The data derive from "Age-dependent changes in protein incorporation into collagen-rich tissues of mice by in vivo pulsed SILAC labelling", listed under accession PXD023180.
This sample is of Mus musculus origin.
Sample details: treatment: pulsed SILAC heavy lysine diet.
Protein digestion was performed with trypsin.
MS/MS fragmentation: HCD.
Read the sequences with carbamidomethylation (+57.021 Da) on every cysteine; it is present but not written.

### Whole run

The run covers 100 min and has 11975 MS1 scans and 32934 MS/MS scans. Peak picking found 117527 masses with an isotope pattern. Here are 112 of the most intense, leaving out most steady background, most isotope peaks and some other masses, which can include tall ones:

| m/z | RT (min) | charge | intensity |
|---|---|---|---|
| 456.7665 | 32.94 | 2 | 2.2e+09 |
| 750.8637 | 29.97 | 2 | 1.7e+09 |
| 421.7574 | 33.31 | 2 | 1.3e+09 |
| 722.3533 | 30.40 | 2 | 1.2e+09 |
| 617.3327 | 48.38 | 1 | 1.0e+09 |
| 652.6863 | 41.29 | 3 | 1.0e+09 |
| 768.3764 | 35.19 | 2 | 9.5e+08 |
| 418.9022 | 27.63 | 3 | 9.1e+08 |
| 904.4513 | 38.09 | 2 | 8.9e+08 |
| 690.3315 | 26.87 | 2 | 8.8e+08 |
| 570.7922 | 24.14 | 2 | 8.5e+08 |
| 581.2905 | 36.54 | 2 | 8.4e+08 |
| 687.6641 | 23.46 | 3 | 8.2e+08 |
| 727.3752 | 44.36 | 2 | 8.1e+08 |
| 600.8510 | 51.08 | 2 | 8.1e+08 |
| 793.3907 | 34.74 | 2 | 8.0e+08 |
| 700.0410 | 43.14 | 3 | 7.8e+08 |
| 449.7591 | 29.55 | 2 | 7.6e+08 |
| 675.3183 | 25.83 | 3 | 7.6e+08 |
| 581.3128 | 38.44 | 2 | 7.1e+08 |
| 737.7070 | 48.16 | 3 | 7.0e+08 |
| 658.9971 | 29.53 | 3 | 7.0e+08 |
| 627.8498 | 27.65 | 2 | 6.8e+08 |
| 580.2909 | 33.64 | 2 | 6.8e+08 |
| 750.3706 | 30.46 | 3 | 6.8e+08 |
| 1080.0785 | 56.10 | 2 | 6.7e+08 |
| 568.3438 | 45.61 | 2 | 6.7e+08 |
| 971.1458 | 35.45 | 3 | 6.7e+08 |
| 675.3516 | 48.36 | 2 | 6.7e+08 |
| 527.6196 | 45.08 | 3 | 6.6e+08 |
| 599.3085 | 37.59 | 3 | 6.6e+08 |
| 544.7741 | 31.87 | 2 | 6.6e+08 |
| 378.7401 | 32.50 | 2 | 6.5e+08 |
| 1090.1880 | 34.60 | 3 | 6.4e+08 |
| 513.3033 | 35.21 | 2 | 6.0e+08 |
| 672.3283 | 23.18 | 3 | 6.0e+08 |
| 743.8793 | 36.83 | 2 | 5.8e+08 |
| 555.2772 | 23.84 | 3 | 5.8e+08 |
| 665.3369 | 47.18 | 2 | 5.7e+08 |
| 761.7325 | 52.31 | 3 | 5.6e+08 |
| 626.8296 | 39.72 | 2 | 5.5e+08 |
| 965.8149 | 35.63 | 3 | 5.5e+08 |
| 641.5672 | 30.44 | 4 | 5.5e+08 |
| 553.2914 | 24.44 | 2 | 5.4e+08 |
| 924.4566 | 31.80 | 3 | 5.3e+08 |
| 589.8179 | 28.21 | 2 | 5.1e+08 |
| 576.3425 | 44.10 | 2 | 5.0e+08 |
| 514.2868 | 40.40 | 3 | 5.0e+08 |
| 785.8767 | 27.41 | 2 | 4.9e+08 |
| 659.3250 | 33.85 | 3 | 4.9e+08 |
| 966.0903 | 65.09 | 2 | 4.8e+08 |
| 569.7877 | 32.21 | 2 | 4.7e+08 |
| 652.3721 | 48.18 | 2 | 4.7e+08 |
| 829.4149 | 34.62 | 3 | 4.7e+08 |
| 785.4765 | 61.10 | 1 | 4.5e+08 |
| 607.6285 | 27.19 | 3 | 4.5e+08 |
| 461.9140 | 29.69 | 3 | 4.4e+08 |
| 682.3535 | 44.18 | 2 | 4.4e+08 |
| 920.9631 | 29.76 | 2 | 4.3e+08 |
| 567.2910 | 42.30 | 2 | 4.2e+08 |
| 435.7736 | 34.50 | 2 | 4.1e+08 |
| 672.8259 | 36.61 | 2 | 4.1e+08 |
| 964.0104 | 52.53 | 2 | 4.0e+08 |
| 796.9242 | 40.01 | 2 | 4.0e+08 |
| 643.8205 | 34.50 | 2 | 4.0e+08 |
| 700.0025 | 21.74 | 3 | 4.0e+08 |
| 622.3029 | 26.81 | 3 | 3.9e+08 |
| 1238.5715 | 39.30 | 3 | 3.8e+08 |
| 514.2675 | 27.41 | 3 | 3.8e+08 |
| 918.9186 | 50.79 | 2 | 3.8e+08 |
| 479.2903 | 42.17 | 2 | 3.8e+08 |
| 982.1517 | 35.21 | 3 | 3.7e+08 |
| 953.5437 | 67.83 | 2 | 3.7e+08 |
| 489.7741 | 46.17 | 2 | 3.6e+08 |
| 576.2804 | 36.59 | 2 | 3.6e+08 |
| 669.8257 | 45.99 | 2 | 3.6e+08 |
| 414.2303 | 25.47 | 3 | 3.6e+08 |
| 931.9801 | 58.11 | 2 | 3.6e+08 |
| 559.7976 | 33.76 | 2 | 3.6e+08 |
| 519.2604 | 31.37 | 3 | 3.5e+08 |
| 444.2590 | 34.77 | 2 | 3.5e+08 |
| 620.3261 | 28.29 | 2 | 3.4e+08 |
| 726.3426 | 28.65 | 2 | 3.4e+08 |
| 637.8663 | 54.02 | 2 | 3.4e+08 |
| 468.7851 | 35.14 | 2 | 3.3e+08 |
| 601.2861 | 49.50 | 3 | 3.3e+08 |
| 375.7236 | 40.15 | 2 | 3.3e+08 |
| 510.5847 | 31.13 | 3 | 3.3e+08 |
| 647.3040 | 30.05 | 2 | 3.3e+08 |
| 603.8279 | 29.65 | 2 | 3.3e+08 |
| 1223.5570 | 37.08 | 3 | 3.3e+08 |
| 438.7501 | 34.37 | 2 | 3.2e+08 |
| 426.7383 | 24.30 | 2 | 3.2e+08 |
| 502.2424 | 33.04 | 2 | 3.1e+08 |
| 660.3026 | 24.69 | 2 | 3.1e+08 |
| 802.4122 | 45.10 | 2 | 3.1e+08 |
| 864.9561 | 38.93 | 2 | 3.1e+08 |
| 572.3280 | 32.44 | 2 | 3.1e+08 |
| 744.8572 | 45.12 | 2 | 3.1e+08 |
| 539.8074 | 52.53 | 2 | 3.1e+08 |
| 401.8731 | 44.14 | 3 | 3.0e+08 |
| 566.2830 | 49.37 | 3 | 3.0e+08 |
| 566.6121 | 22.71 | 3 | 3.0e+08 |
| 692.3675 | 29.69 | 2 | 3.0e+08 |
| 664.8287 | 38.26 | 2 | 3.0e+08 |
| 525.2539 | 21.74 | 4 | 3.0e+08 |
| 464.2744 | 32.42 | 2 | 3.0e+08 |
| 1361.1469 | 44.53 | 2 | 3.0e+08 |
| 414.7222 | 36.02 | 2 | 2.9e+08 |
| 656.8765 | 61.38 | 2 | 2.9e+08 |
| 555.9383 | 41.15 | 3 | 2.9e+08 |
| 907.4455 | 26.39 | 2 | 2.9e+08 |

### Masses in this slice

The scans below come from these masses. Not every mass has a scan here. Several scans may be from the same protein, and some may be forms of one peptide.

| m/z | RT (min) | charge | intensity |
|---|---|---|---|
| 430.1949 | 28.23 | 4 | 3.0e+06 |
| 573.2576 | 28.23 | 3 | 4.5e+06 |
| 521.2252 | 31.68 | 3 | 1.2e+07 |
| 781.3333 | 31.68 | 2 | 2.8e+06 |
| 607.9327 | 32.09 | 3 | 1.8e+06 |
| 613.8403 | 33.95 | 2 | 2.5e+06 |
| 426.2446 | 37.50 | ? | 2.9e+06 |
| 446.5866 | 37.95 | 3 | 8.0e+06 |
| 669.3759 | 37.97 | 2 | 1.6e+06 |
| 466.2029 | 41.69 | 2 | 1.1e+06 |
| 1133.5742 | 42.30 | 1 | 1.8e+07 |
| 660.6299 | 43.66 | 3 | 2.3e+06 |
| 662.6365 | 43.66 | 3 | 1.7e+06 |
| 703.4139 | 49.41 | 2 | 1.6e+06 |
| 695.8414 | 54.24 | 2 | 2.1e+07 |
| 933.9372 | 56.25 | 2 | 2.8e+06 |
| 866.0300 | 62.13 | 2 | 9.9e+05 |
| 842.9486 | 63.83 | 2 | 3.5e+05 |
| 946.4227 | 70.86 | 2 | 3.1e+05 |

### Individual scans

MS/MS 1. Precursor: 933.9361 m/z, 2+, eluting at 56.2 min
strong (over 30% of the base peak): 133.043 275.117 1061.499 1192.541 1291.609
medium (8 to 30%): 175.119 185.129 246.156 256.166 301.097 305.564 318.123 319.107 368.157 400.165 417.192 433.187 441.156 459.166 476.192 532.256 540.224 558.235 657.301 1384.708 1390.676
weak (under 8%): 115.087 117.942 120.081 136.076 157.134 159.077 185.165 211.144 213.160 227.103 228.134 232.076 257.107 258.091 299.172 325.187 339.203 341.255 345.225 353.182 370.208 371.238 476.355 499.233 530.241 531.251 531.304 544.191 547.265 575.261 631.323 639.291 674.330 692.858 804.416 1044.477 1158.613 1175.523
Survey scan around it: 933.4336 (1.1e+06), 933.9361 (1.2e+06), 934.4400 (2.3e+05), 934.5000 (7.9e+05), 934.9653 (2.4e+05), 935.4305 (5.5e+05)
Hits:
1. SACRVVMPCSWWVAR with an M+2 precursor (90%)
Protein: Leukocyte cell-derived chemotaxin 1 (Cnmd, Q9Z1F6)
Fragment matches: imm C(cam) (133.043) | b2+ (159.077) | y1+ (175.119) | int. AC (232.076) | y2+ (246.156) | int. PC (258.091) | b3-H2O+ (301.097) | b3+ (319.107) | y3+ (345.225) | y8++ (531.251) | y4+ (531.304) | y6+ (804.416) | y8-NH3+ (1044.477) | y8+ (1061.499) | y9-NH3+ (1175.523) | y9+ (1192.541) | y10+ (1291.609) | y11+ (1390.676)

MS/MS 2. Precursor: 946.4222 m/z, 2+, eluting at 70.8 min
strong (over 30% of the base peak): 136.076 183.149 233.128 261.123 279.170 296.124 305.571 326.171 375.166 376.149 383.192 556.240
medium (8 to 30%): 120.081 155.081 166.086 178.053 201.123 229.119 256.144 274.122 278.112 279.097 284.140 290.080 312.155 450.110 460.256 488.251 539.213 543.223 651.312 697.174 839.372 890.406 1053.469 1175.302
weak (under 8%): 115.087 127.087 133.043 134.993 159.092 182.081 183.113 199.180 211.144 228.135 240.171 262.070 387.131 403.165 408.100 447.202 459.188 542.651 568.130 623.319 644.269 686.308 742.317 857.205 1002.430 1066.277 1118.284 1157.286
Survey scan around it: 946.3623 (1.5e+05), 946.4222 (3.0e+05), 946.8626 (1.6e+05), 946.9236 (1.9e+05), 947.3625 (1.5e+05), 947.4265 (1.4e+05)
Hits:
1. ICEPLGGYYPWPYNY (99%)
Protein: Leukocyte cell-derived chemotaxin 1 (Cnmd, Q9Z1F6)
Fragment matches: imm C(cam) (133.043) | imm Y (136.076) | imm W (159.092) | y1+ (182.081) | int. LGG (228.135) | b2+ (274.122) | y2-H2O+ (278.112) | y2-NH3+ (279.097) | y2+ (296.124) | a3+ (375.166) | int. CEP (387.131) | b3+ (403.165) | int. YPW (447.202) | y3+ (459.188) | int. PLGGY (488.251) | y4-NH3+ (539.213) | y4+ (556.240) | int. PLGGYY (651.312) | y5+ (742.317) | y6+ (839.372) | b8+ (890.406) | y7+ (1002.430) | b9+ (1053.469)

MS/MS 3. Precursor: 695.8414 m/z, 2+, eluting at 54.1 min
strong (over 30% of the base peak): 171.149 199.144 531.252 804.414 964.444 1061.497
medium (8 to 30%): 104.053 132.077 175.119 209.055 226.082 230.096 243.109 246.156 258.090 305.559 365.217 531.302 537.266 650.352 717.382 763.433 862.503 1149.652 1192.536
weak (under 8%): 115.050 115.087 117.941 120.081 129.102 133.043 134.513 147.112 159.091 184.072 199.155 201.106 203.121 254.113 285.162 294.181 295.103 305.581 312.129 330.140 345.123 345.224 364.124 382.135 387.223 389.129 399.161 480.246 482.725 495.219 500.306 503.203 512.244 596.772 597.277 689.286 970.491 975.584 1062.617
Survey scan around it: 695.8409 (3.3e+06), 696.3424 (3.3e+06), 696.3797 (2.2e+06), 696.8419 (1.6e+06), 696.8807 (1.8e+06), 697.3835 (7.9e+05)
Hits:
1. VVMPCSWWVAR (99%)
Protein: Leukocyte cell-derived chemotaxin 1 (Cnmd, Q9Z1F6)
Fragment matches: imm M (104.053) | imm C(cam) (133.043) | imm W (159.091) | a2+ (171.149) | y1+ (175.119) | b2+ (199.144) | int. PC-CO (230.096) | y2+ (246.156) | int. PC (258.090) | int. PCS (345.123) | y3+ (345.224) | int. MPC (389.129) | y7++ (482.725) | y8++ (531.252) | y4+ (531.302) | y9++ (596.772) | y9++ isotope (597.277) | y5+ (717.382) | y6+ (804.414) | y7+ (964.444) | y8+ (1061.497) | y9+ (1192.536)

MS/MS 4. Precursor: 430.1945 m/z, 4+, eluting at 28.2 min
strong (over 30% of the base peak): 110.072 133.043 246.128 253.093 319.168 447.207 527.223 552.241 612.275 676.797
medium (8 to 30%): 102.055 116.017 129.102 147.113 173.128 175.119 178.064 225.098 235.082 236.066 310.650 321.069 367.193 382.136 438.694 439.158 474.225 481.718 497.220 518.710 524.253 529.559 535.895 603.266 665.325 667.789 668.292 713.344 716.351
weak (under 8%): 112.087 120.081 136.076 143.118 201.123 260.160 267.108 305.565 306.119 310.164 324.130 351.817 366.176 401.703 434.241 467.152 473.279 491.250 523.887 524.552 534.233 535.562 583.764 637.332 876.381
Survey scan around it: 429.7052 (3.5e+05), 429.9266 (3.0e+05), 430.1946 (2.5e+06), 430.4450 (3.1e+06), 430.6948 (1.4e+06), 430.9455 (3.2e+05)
Hits:
1. LDHEGICCIECRR (99%)
Protein: Leukocyte cell-derived chemotaxin 1 (Cnmd, Q9Z1F6)
Fragment matches: imm E (102.055) | imm H (110.072) | imm R-NH3 (112.087) | imm C(cam) (133.043) | y1+ (175.119) | a2+ (201.123) | int. DH-CO (225.098) | y3++ (246.128) | int. DH (253.093) | int. HE (267.108) | int. HEG-H2O (306.119) | y4++ (310.650) | int. CC (321.069) | int. HEG (324.130) | y7+++ (351.817) | b3+ (366.176) | y5++ (367.193) | int. DHE (382.136) | y6-NH3++ (438.694) | int. DHEG (439.158) | y6++ (447.207) | y3-NH3+ (474.225) | y3+ (491.250) | y11+++ (497.220) | y7-NH3++ (518.710) | y7++ (527.223) | b5-H2O+ (534.233) | y12+++ (535.562) | y12+++ isotope (535.895) | b5+ (552.241) | y8++ (583.764) | y4-NH3+ (603.266) | y9++ (612.275) | a6+ (637.332) | b6+ (665.325) | y10-H2O++ (667.789) | y10-H2O++ isotope (668.292) | y10++ (676.797) | y5-NH3+ (716.351) | y6-NH3+ (876.381)

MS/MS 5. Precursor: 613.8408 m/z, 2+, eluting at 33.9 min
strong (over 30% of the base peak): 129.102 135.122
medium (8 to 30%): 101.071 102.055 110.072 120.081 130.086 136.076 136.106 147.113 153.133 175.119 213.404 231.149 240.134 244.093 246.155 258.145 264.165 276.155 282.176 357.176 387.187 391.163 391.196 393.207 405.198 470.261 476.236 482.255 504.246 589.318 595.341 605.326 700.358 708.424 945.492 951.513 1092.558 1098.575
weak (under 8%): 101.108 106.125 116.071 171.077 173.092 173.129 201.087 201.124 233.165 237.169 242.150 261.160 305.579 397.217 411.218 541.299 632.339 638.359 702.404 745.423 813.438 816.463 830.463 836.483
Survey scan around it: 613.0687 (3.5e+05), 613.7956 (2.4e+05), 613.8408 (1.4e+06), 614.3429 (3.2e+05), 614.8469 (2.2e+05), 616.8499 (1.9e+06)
Hits:
1. K[Label:13C(6)]EETK[Label:13C(6)]STEEK[Label:13C(6)] (90%)
Protein: Uncharacterized protein (4933402J07Rik, Q3V0R6)
Fragment matches: imm E (102.055) | y1-H2O+ (135.122) | y1-NH3+ (136.106) | y1+ (153.133) | b2-H2O+ (246.155) | b2+ (264.165) | y2+ (282.176) | b3+ (393.207) | y3+ (411.218) | y8++ (482.255) | prec-NH3++ (605.326) | b8+ (945.492)

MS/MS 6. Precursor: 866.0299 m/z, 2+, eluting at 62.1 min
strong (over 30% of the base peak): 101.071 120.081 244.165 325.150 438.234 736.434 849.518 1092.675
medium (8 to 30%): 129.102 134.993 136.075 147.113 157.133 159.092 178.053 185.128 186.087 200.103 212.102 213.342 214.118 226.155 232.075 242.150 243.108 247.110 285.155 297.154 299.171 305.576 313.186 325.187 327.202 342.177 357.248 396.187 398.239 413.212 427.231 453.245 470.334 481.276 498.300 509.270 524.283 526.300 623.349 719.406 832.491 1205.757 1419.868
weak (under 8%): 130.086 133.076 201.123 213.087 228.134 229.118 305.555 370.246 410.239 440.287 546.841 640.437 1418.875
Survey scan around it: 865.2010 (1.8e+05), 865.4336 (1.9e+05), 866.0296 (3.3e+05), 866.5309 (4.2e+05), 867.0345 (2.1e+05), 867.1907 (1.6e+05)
Hits:
1. IAQGGVLPNIQAVLLPK (99%)
Protein: Histone H2AX (H2ax, P27661) (or a close relative)
Fragment matches: imm Q (101.071) | y1-H2O+ (129.102) | y1-NH3+ (130.086) | y1+ (147.113) | a2+ (157.133) | b2+ (185.128) | int. GGV (214.118) | y2-H2O+ (226.155) | int. QGG (243.108) | y2+ (244.165) | int. QAV (299.171) | b3+ (313.186) | int. LPN (325.187) | int. GGVL (327.202) | int. QGGV (342.177) | y3+ (357.248) | b5+ (427.231) | int. PNIQ (453.245) | y4+ (470.334) | a6+ (498.300) | b6-NH3+ (509.270) | int. PNIQA (524.283) | b6+ (526.300) | y10++ (546.841) | int. PNIQAV (623.349) | y6+ (640.437) | b8-NH3+ (719.406) | b8+ (736.434) | y10+ (1092.675) | y11+ (1205.757) | y14+ (1418.875)

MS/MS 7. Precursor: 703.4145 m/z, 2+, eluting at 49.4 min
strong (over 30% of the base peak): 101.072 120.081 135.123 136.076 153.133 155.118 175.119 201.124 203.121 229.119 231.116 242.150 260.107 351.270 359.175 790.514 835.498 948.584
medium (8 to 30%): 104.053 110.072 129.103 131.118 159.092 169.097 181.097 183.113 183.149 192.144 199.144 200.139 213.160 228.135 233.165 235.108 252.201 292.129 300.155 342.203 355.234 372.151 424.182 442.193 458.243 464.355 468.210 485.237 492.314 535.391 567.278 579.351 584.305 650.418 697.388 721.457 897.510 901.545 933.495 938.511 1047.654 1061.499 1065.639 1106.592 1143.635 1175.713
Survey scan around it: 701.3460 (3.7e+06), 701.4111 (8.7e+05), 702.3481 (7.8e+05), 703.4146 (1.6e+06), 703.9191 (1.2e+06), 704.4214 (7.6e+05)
Hits:
1. VMQVLNADAIVVK[Label:13C(6)] (99%)
Protein: Staphylococcal nuclease domain-containing protein 1 (Snd1, Q78PY7)
Fragment matches: imm Q (101.072) | imm M (104.053) | y1-H2O+ (135.123) | y1+ (153.133) | a2+ (203.121) | b2+ (231.116) | y2+ (252.201) | int. DAI (300.155) | y3+ (351.270) | b3+ (359.175) | int. NADA (372.151) | b4+ (458.243) | y4+ (464.355) | y5+ (535.391) | y11-H2O++ (579.351) | y6+ (650.418) | y7+ (721.457) | y8+ (835.498) | y9+ (948.584) | y10+ (1047.654) | y11+ (1175.713)

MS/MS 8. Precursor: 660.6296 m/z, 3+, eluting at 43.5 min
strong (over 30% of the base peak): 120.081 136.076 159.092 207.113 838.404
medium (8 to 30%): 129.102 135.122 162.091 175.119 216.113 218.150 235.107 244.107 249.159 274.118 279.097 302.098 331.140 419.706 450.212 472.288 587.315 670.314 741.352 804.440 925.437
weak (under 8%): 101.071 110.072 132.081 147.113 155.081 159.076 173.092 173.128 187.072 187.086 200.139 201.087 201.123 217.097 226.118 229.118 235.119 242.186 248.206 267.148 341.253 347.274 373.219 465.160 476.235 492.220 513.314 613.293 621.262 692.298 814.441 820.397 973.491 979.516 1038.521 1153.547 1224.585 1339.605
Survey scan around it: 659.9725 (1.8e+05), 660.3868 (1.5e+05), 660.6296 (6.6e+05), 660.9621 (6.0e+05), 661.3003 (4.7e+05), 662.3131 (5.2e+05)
Hits:
1. FSGWYDADLSPAGHEEAK (99%)
Protein: Phosphoglycerate mutase 1 (Pgam1, Q9DBJ1)
Fragment matches: imm H (110.072) | imm F (120.081) | y1-H2O+ (129.102) | imm Y (136.076) | y1+ (147.113) | int. DA-CO (159.076) | imm W (159.092) | int. EA-CO (173.092) | int. DA (187.072) | y2-H2O+ (200.139) | int. EA (201.087) | y2-NH3+ (201.123) | a2+ (207.113) | int. GW-CO (216.113) | b2-H2O+ (217.097) | y2+ (218.150) | int. PAG (226.118) | int. DL (229.118) | b2+ (235.107) | int. GW (244.107) | b3-H2O+ (274.118) | int. YD (279.097) | int. DAD (302.098) | int. SGW (331.140) | y8++ (419.706) | int. YDAD (465.160) | y4+ (476.235) | int. PAGHE (492.220) | y5+ (613.293) | int. PAGHEE (621.262) | y6+ (670.314) | y7+ (741.352) | y8-H2O+ (820.397) | y8+ (838.404) | y9+ (925.437) | y10+ (1038.521) | y11+ (1153.547) | y12+ (1224.585) | y13+ (1339.605)

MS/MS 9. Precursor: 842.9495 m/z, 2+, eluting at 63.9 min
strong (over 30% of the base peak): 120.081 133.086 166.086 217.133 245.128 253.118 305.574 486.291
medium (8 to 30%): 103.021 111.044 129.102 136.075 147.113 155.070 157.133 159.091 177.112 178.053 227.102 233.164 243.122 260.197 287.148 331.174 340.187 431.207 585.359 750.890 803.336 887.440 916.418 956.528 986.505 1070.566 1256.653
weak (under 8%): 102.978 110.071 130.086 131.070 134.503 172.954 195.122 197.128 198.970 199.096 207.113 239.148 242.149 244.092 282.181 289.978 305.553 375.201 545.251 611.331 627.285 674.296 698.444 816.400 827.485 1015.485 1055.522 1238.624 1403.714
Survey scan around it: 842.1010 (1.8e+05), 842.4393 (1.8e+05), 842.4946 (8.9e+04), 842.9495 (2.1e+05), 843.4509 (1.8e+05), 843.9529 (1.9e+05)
Hits:
1. ALPFWNEEIVPQ[Deamidated]IK (98%)
Protein: Phosphoglycerate mutase 1 (Pgam1, Q9DBJ1)
Fragment matches: imm F (120.081) | y1-H2O+ (129.102) | y1-NH3+ (130.086) | y1+ (147.113) | a2+ (157.133) | imm W (159.091) | y2+ (260.197) | b3+ (282.181) | int. PQ[Deamidated]I (340.187) | int. PFW (431.207) | y4+ (486.291) | int. PFWN (545.251) | y5+ (585.359) | int. PFWNE (674.296) | y6+ (698.444) | y12++ (750.890) | int. PFWNEE (803.336) | y7+ (827.485) | y8+ (956.528) | y9+ (1070.566) | y10+ (1256.653) | y11+ (1403.714)

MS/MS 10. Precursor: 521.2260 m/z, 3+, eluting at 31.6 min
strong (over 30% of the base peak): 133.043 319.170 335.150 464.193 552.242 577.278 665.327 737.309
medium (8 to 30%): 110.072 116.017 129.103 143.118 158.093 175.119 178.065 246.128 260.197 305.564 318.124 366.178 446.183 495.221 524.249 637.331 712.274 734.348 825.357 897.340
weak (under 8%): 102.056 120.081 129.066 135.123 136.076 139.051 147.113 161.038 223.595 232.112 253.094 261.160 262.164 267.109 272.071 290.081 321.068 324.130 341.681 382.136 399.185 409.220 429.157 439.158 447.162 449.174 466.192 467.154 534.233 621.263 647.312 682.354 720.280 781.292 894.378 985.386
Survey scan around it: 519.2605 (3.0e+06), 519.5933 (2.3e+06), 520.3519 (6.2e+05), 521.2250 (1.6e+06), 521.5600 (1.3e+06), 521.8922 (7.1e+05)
Against scan 4, this peptide measures about 156.09 Da lighter. Recurring here: that scan's b3+, b5+, b6+ and y1+. Moved by the same mass, divided by the ion's charge: scan 4's y3+ to 335.150 (y2+ here), y7++ to 449.174 (y6++ here).
Hits:
1. LDHEGICCIECR (99%)
Protein: Leukocyte cell-derived chemotaxin 1 (Cnmd, Q9Z1F6)
Fragment matches: imm E (102.056) | imm H (110.072) | imm C(cam) (133.043) | y1-NH3+ (158.093) | y1+ (175.119) | y3-H2O++ (223.595) | int. DH (253.094) | int. HE (267.109) | int. EC-H2O (272.071) | int. EC (290.081) | y2-NH3+ (318.124) | int. CC (321.068) | int. HEG (324.130) | y2+ (335.150) | b3+ (366.178) | int. DHE (382.136) | int. DHEG (439.158) | y3-H2O+ (446.183) | y3-NH3+ (447.162) | y6++ (449.174) | y3+ (464.193) | b4+ (495.221) | a5+ (524.249) | b5+ (552.242) | y4+ (577.278) | a6+ (637.331) | b6-H2O+ (647.312) | b6+ (665.327) | y5-NH3+ (720.280) | y5+ (737.309) | b7+ (825.357) | y6+ (897.340) | b8+ (985.386)

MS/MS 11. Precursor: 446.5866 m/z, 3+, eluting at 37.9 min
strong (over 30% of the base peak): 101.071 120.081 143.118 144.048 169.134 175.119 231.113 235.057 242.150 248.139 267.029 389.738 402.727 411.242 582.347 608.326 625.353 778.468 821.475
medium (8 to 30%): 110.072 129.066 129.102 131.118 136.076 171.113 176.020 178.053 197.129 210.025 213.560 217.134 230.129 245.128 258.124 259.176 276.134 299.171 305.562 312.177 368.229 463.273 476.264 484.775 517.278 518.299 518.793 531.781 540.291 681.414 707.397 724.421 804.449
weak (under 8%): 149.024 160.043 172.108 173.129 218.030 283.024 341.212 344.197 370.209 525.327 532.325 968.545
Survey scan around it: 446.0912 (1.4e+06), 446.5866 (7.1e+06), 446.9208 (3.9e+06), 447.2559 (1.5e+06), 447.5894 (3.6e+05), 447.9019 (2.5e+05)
Hits:
1. AGLQFPVGR[Deamidated]VHR (90%)
Protein: Histone H2AX (H2ax, P27661) (or a close relative)
Fragment matches: a2+ (101.071) | imm H (110.072) | imm F (120.081) | b2+ (129.066) | int. GL-CO (143.118) | int. PV-CO (169.134) | int. GL (171.113) | y1+ (175.119) | int. PV (197.129) | int. FP-CO (217.134) | b3+ (242.150) | int. FP (245.128) | int. QF-CO (248.139) | int. QF (276.134) | int. GLQ (299.171) | y2+ (312.177) | int. FPV (344.197) | b4+ (370.209) | y7-NH3++ (402.727) | y3+ (411.242) | y8-NH3++ (476.264) | y8++ (484.775) | b5+ (517.278) | y9-NH3++ (540.291) | y5-NH3+ (608.326) | y5+ (625.353) | y6-NH3+ (707.397) | y6+ (724.421) | y7-NH3+ (804.449) | y7+ (821.475) | y8+ (968.545)

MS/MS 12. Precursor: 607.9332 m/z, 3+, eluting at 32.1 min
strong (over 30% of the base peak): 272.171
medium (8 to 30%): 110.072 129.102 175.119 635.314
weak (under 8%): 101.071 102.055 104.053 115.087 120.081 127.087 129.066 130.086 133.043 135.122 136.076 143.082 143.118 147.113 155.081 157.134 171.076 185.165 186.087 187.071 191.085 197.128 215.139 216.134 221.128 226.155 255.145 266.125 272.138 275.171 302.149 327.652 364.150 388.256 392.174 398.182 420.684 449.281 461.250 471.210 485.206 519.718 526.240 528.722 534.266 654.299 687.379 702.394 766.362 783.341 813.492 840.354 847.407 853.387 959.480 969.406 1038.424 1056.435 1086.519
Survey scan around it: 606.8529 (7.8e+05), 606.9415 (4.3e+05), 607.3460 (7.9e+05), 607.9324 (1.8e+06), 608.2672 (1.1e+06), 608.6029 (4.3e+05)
Hits:
1. PYHQQEGESMTFDPR (99%)
Protein: Leukocyte cell-derived chemotaxin 1 (Cnmd, Q9Z1F6)
Fragment matches: imm Q (101.071) | imm E (102.055) | imm M (104.053) | imm H (110.072) | imm F (120.081) | imm Y (136.076) | y1+ (175.119) | int. EG (187.071) | y2-NH3+ (255.145) | int. HQ (266.125) | y2+ (272.171) | b5++ (327.652) | int. TFD (364.150) | b6++ (392.174) | b3+ (398.182) | b7++ (420.684) | b8++ (485.206) | b9-H2O++ (519.718) | b4+ (526.240) | b9++ (528.722) | y4+ (534.266) | y5+ (635.314) | b5+ (654.299) | y6+ (766.362) | b6+ (783.341) | y7+ (853.387) | b8+ (969.406) | b9-H2O+ (1038.424) | b9+ (1056.435)

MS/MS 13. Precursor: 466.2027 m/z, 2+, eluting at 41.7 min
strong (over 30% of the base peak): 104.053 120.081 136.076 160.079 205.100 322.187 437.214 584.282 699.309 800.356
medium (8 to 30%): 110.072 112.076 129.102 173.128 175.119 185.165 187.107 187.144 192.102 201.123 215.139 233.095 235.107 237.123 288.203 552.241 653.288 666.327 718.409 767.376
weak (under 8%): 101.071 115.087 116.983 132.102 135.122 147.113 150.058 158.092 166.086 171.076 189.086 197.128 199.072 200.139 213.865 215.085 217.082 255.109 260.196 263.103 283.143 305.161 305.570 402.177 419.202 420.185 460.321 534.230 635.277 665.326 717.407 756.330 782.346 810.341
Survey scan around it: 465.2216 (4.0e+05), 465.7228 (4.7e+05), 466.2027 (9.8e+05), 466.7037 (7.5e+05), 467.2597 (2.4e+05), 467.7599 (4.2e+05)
Hits:
1. MTDFDRF (99%)
Protein: Large ribosomal subunit protein eL14 (Rpl14, Q9CR57)
Fragment matches: imm M (104.053) | imm F (120.081) | y1+ (166.086) | int. TD-CO (189.086) | int. TD-H2O (199.072) | a2+ (205.100) | b2-H2O+ (215.085) | int. TD (217.082) | b2+ (233.095) | int. DF-CO (235.107) | int. DF (263.103) | y2-NH3+ (305.161) | y2+ (322.187) | y3-H2O+ (419.202) | y3-NH3+ (420.185) | y3+ (437.214) | int. DFDR (534.230) | y4+ (584.282) | y5+ (699.309) | y6-H2O+ (782.346) | y6+ (800.356)

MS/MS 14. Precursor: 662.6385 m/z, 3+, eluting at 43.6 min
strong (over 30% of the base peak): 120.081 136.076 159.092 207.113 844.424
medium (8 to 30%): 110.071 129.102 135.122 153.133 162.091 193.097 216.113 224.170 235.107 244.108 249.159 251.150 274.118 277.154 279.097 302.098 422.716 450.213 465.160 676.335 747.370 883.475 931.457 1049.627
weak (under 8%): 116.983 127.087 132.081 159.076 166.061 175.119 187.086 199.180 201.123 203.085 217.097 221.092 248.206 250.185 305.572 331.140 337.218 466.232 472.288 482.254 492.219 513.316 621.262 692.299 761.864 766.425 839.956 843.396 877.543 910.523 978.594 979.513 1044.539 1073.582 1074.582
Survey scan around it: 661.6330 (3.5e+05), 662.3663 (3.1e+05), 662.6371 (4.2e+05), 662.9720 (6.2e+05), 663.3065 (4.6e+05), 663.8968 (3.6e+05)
Against scan 8, this peptide measures about 6.03 Da heavier. The peaks in common include that scan's b2+. Shifted by that mass: scan 8's y2+ to 224.170, y4+ to 482.254, y6+ to 676.335, y7+ to 747.370, y8+ to 844.424.
Hits:
1. FSGWYDADLSPAGHEEAK[Label:13C(6)] (99%)
Protein: Phosphoglycerate mutase 1 (Pgam1, Q9DBJ1)
Fragment matches: imm H (110.071) | imm F (120.081) | y1-H2O+ (135.122) | imm Y (136.076) | y1+ (153.133) | imm W (159.092) | int. LS (201.123) | a2+ (207.113) | int. GW-CO (216.113) | b2-H2O+ (217.097) | y2+ (224.170) | b2+ (235.107) | int. GW (244.108) | b3-H2O+ (274.118) | int. YD (279.097) | int. DAD (302.098) | int. SGW (331.140) | y8++ (422.716) | int. YDAD (465.160) | y9++ (466.232) | y4+ (482.254) | int. PAGHE (492.219) | int. PAGHEE (621.262) | y6+ (676.335) | y7+ (747.370) | y8+ (844.424) | y9+ (931.457) | y10+ (1044.539)

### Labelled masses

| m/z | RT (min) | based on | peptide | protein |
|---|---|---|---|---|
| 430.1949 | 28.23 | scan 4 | LDHEGICCIECRR | Cnmd |
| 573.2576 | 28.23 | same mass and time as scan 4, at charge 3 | LDHEGICCIECRR | Cnmd |
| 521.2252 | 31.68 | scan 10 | LDHEGICCIECR | Cnmd |
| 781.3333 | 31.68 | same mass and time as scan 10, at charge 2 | LDHEGICCIECR | Cnmd |
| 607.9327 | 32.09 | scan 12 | PYHQQEGESMTFDPR | Cnmd |
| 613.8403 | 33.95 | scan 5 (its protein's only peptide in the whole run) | K[Label:13C(6)]EETK[Label:13C(6)]STEEK[Label:13C(6)] | Uncharacterized protein (Q3V0R6) (rests on one peptide) |
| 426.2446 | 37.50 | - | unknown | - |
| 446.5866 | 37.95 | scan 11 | AGLQFPVGR[Deamidated]VHR | H2ax (or a close relative) |
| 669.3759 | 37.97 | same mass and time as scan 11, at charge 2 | AGLQFPVGR[Deamidated]VHR | H2ax (or a close relative) |
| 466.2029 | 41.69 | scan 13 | MTDFDRF | Rpl14 |
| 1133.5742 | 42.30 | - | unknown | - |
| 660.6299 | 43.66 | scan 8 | FSGWYDADLSPAGHEEAK | Pgam1 |
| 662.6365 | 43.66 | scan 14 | FSGWYDADLSPAGHEEAK[Label:13C(6)] | Pgam1 |
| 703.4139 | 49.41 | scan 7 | VMQVLNADAIVVK[Label:13C(6)] | Snd1 |
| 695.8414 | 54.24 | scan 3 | VVMPCSWWVAR | Cnmd |
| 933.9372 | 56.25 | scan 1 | SACRVVMPCSWWVAR with an M+2 precursor | Cnmd |
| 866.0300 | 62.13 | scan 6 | IAQGGVLPNIQAVLLPK | H2ax (or a close relative) |
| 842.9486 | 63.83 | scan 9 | ALPFWNEEIVPQ[Deamidated]IK | Pgam1 |
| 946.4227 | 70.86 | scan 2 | ICEPLGGYYPWPYNY | Cnmd |

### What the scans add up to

- Scans 1, 2, 3, 4, 10 and 12: 6 peptides of Leukocyte cell-derived chemotaxin 1 (Cnmd, Q9Z1F6). These scans cover residues 261-288, 296-310 and 315-329 of its 334 residues.
- Scans 6 and 11: 2 peptides of Histone H2AX (H2ax, P27661). These scans cover residues 22-33 and 103-119 of its 143 residues. Each could also come from a close relative.
- Scans 8, 9 and 14: 2 peptides of Phosphoglycerate mutase 1 (Pgam1, Q9DBJ1). These scans cover residues 22-39 and 163-176 of its 254 residues.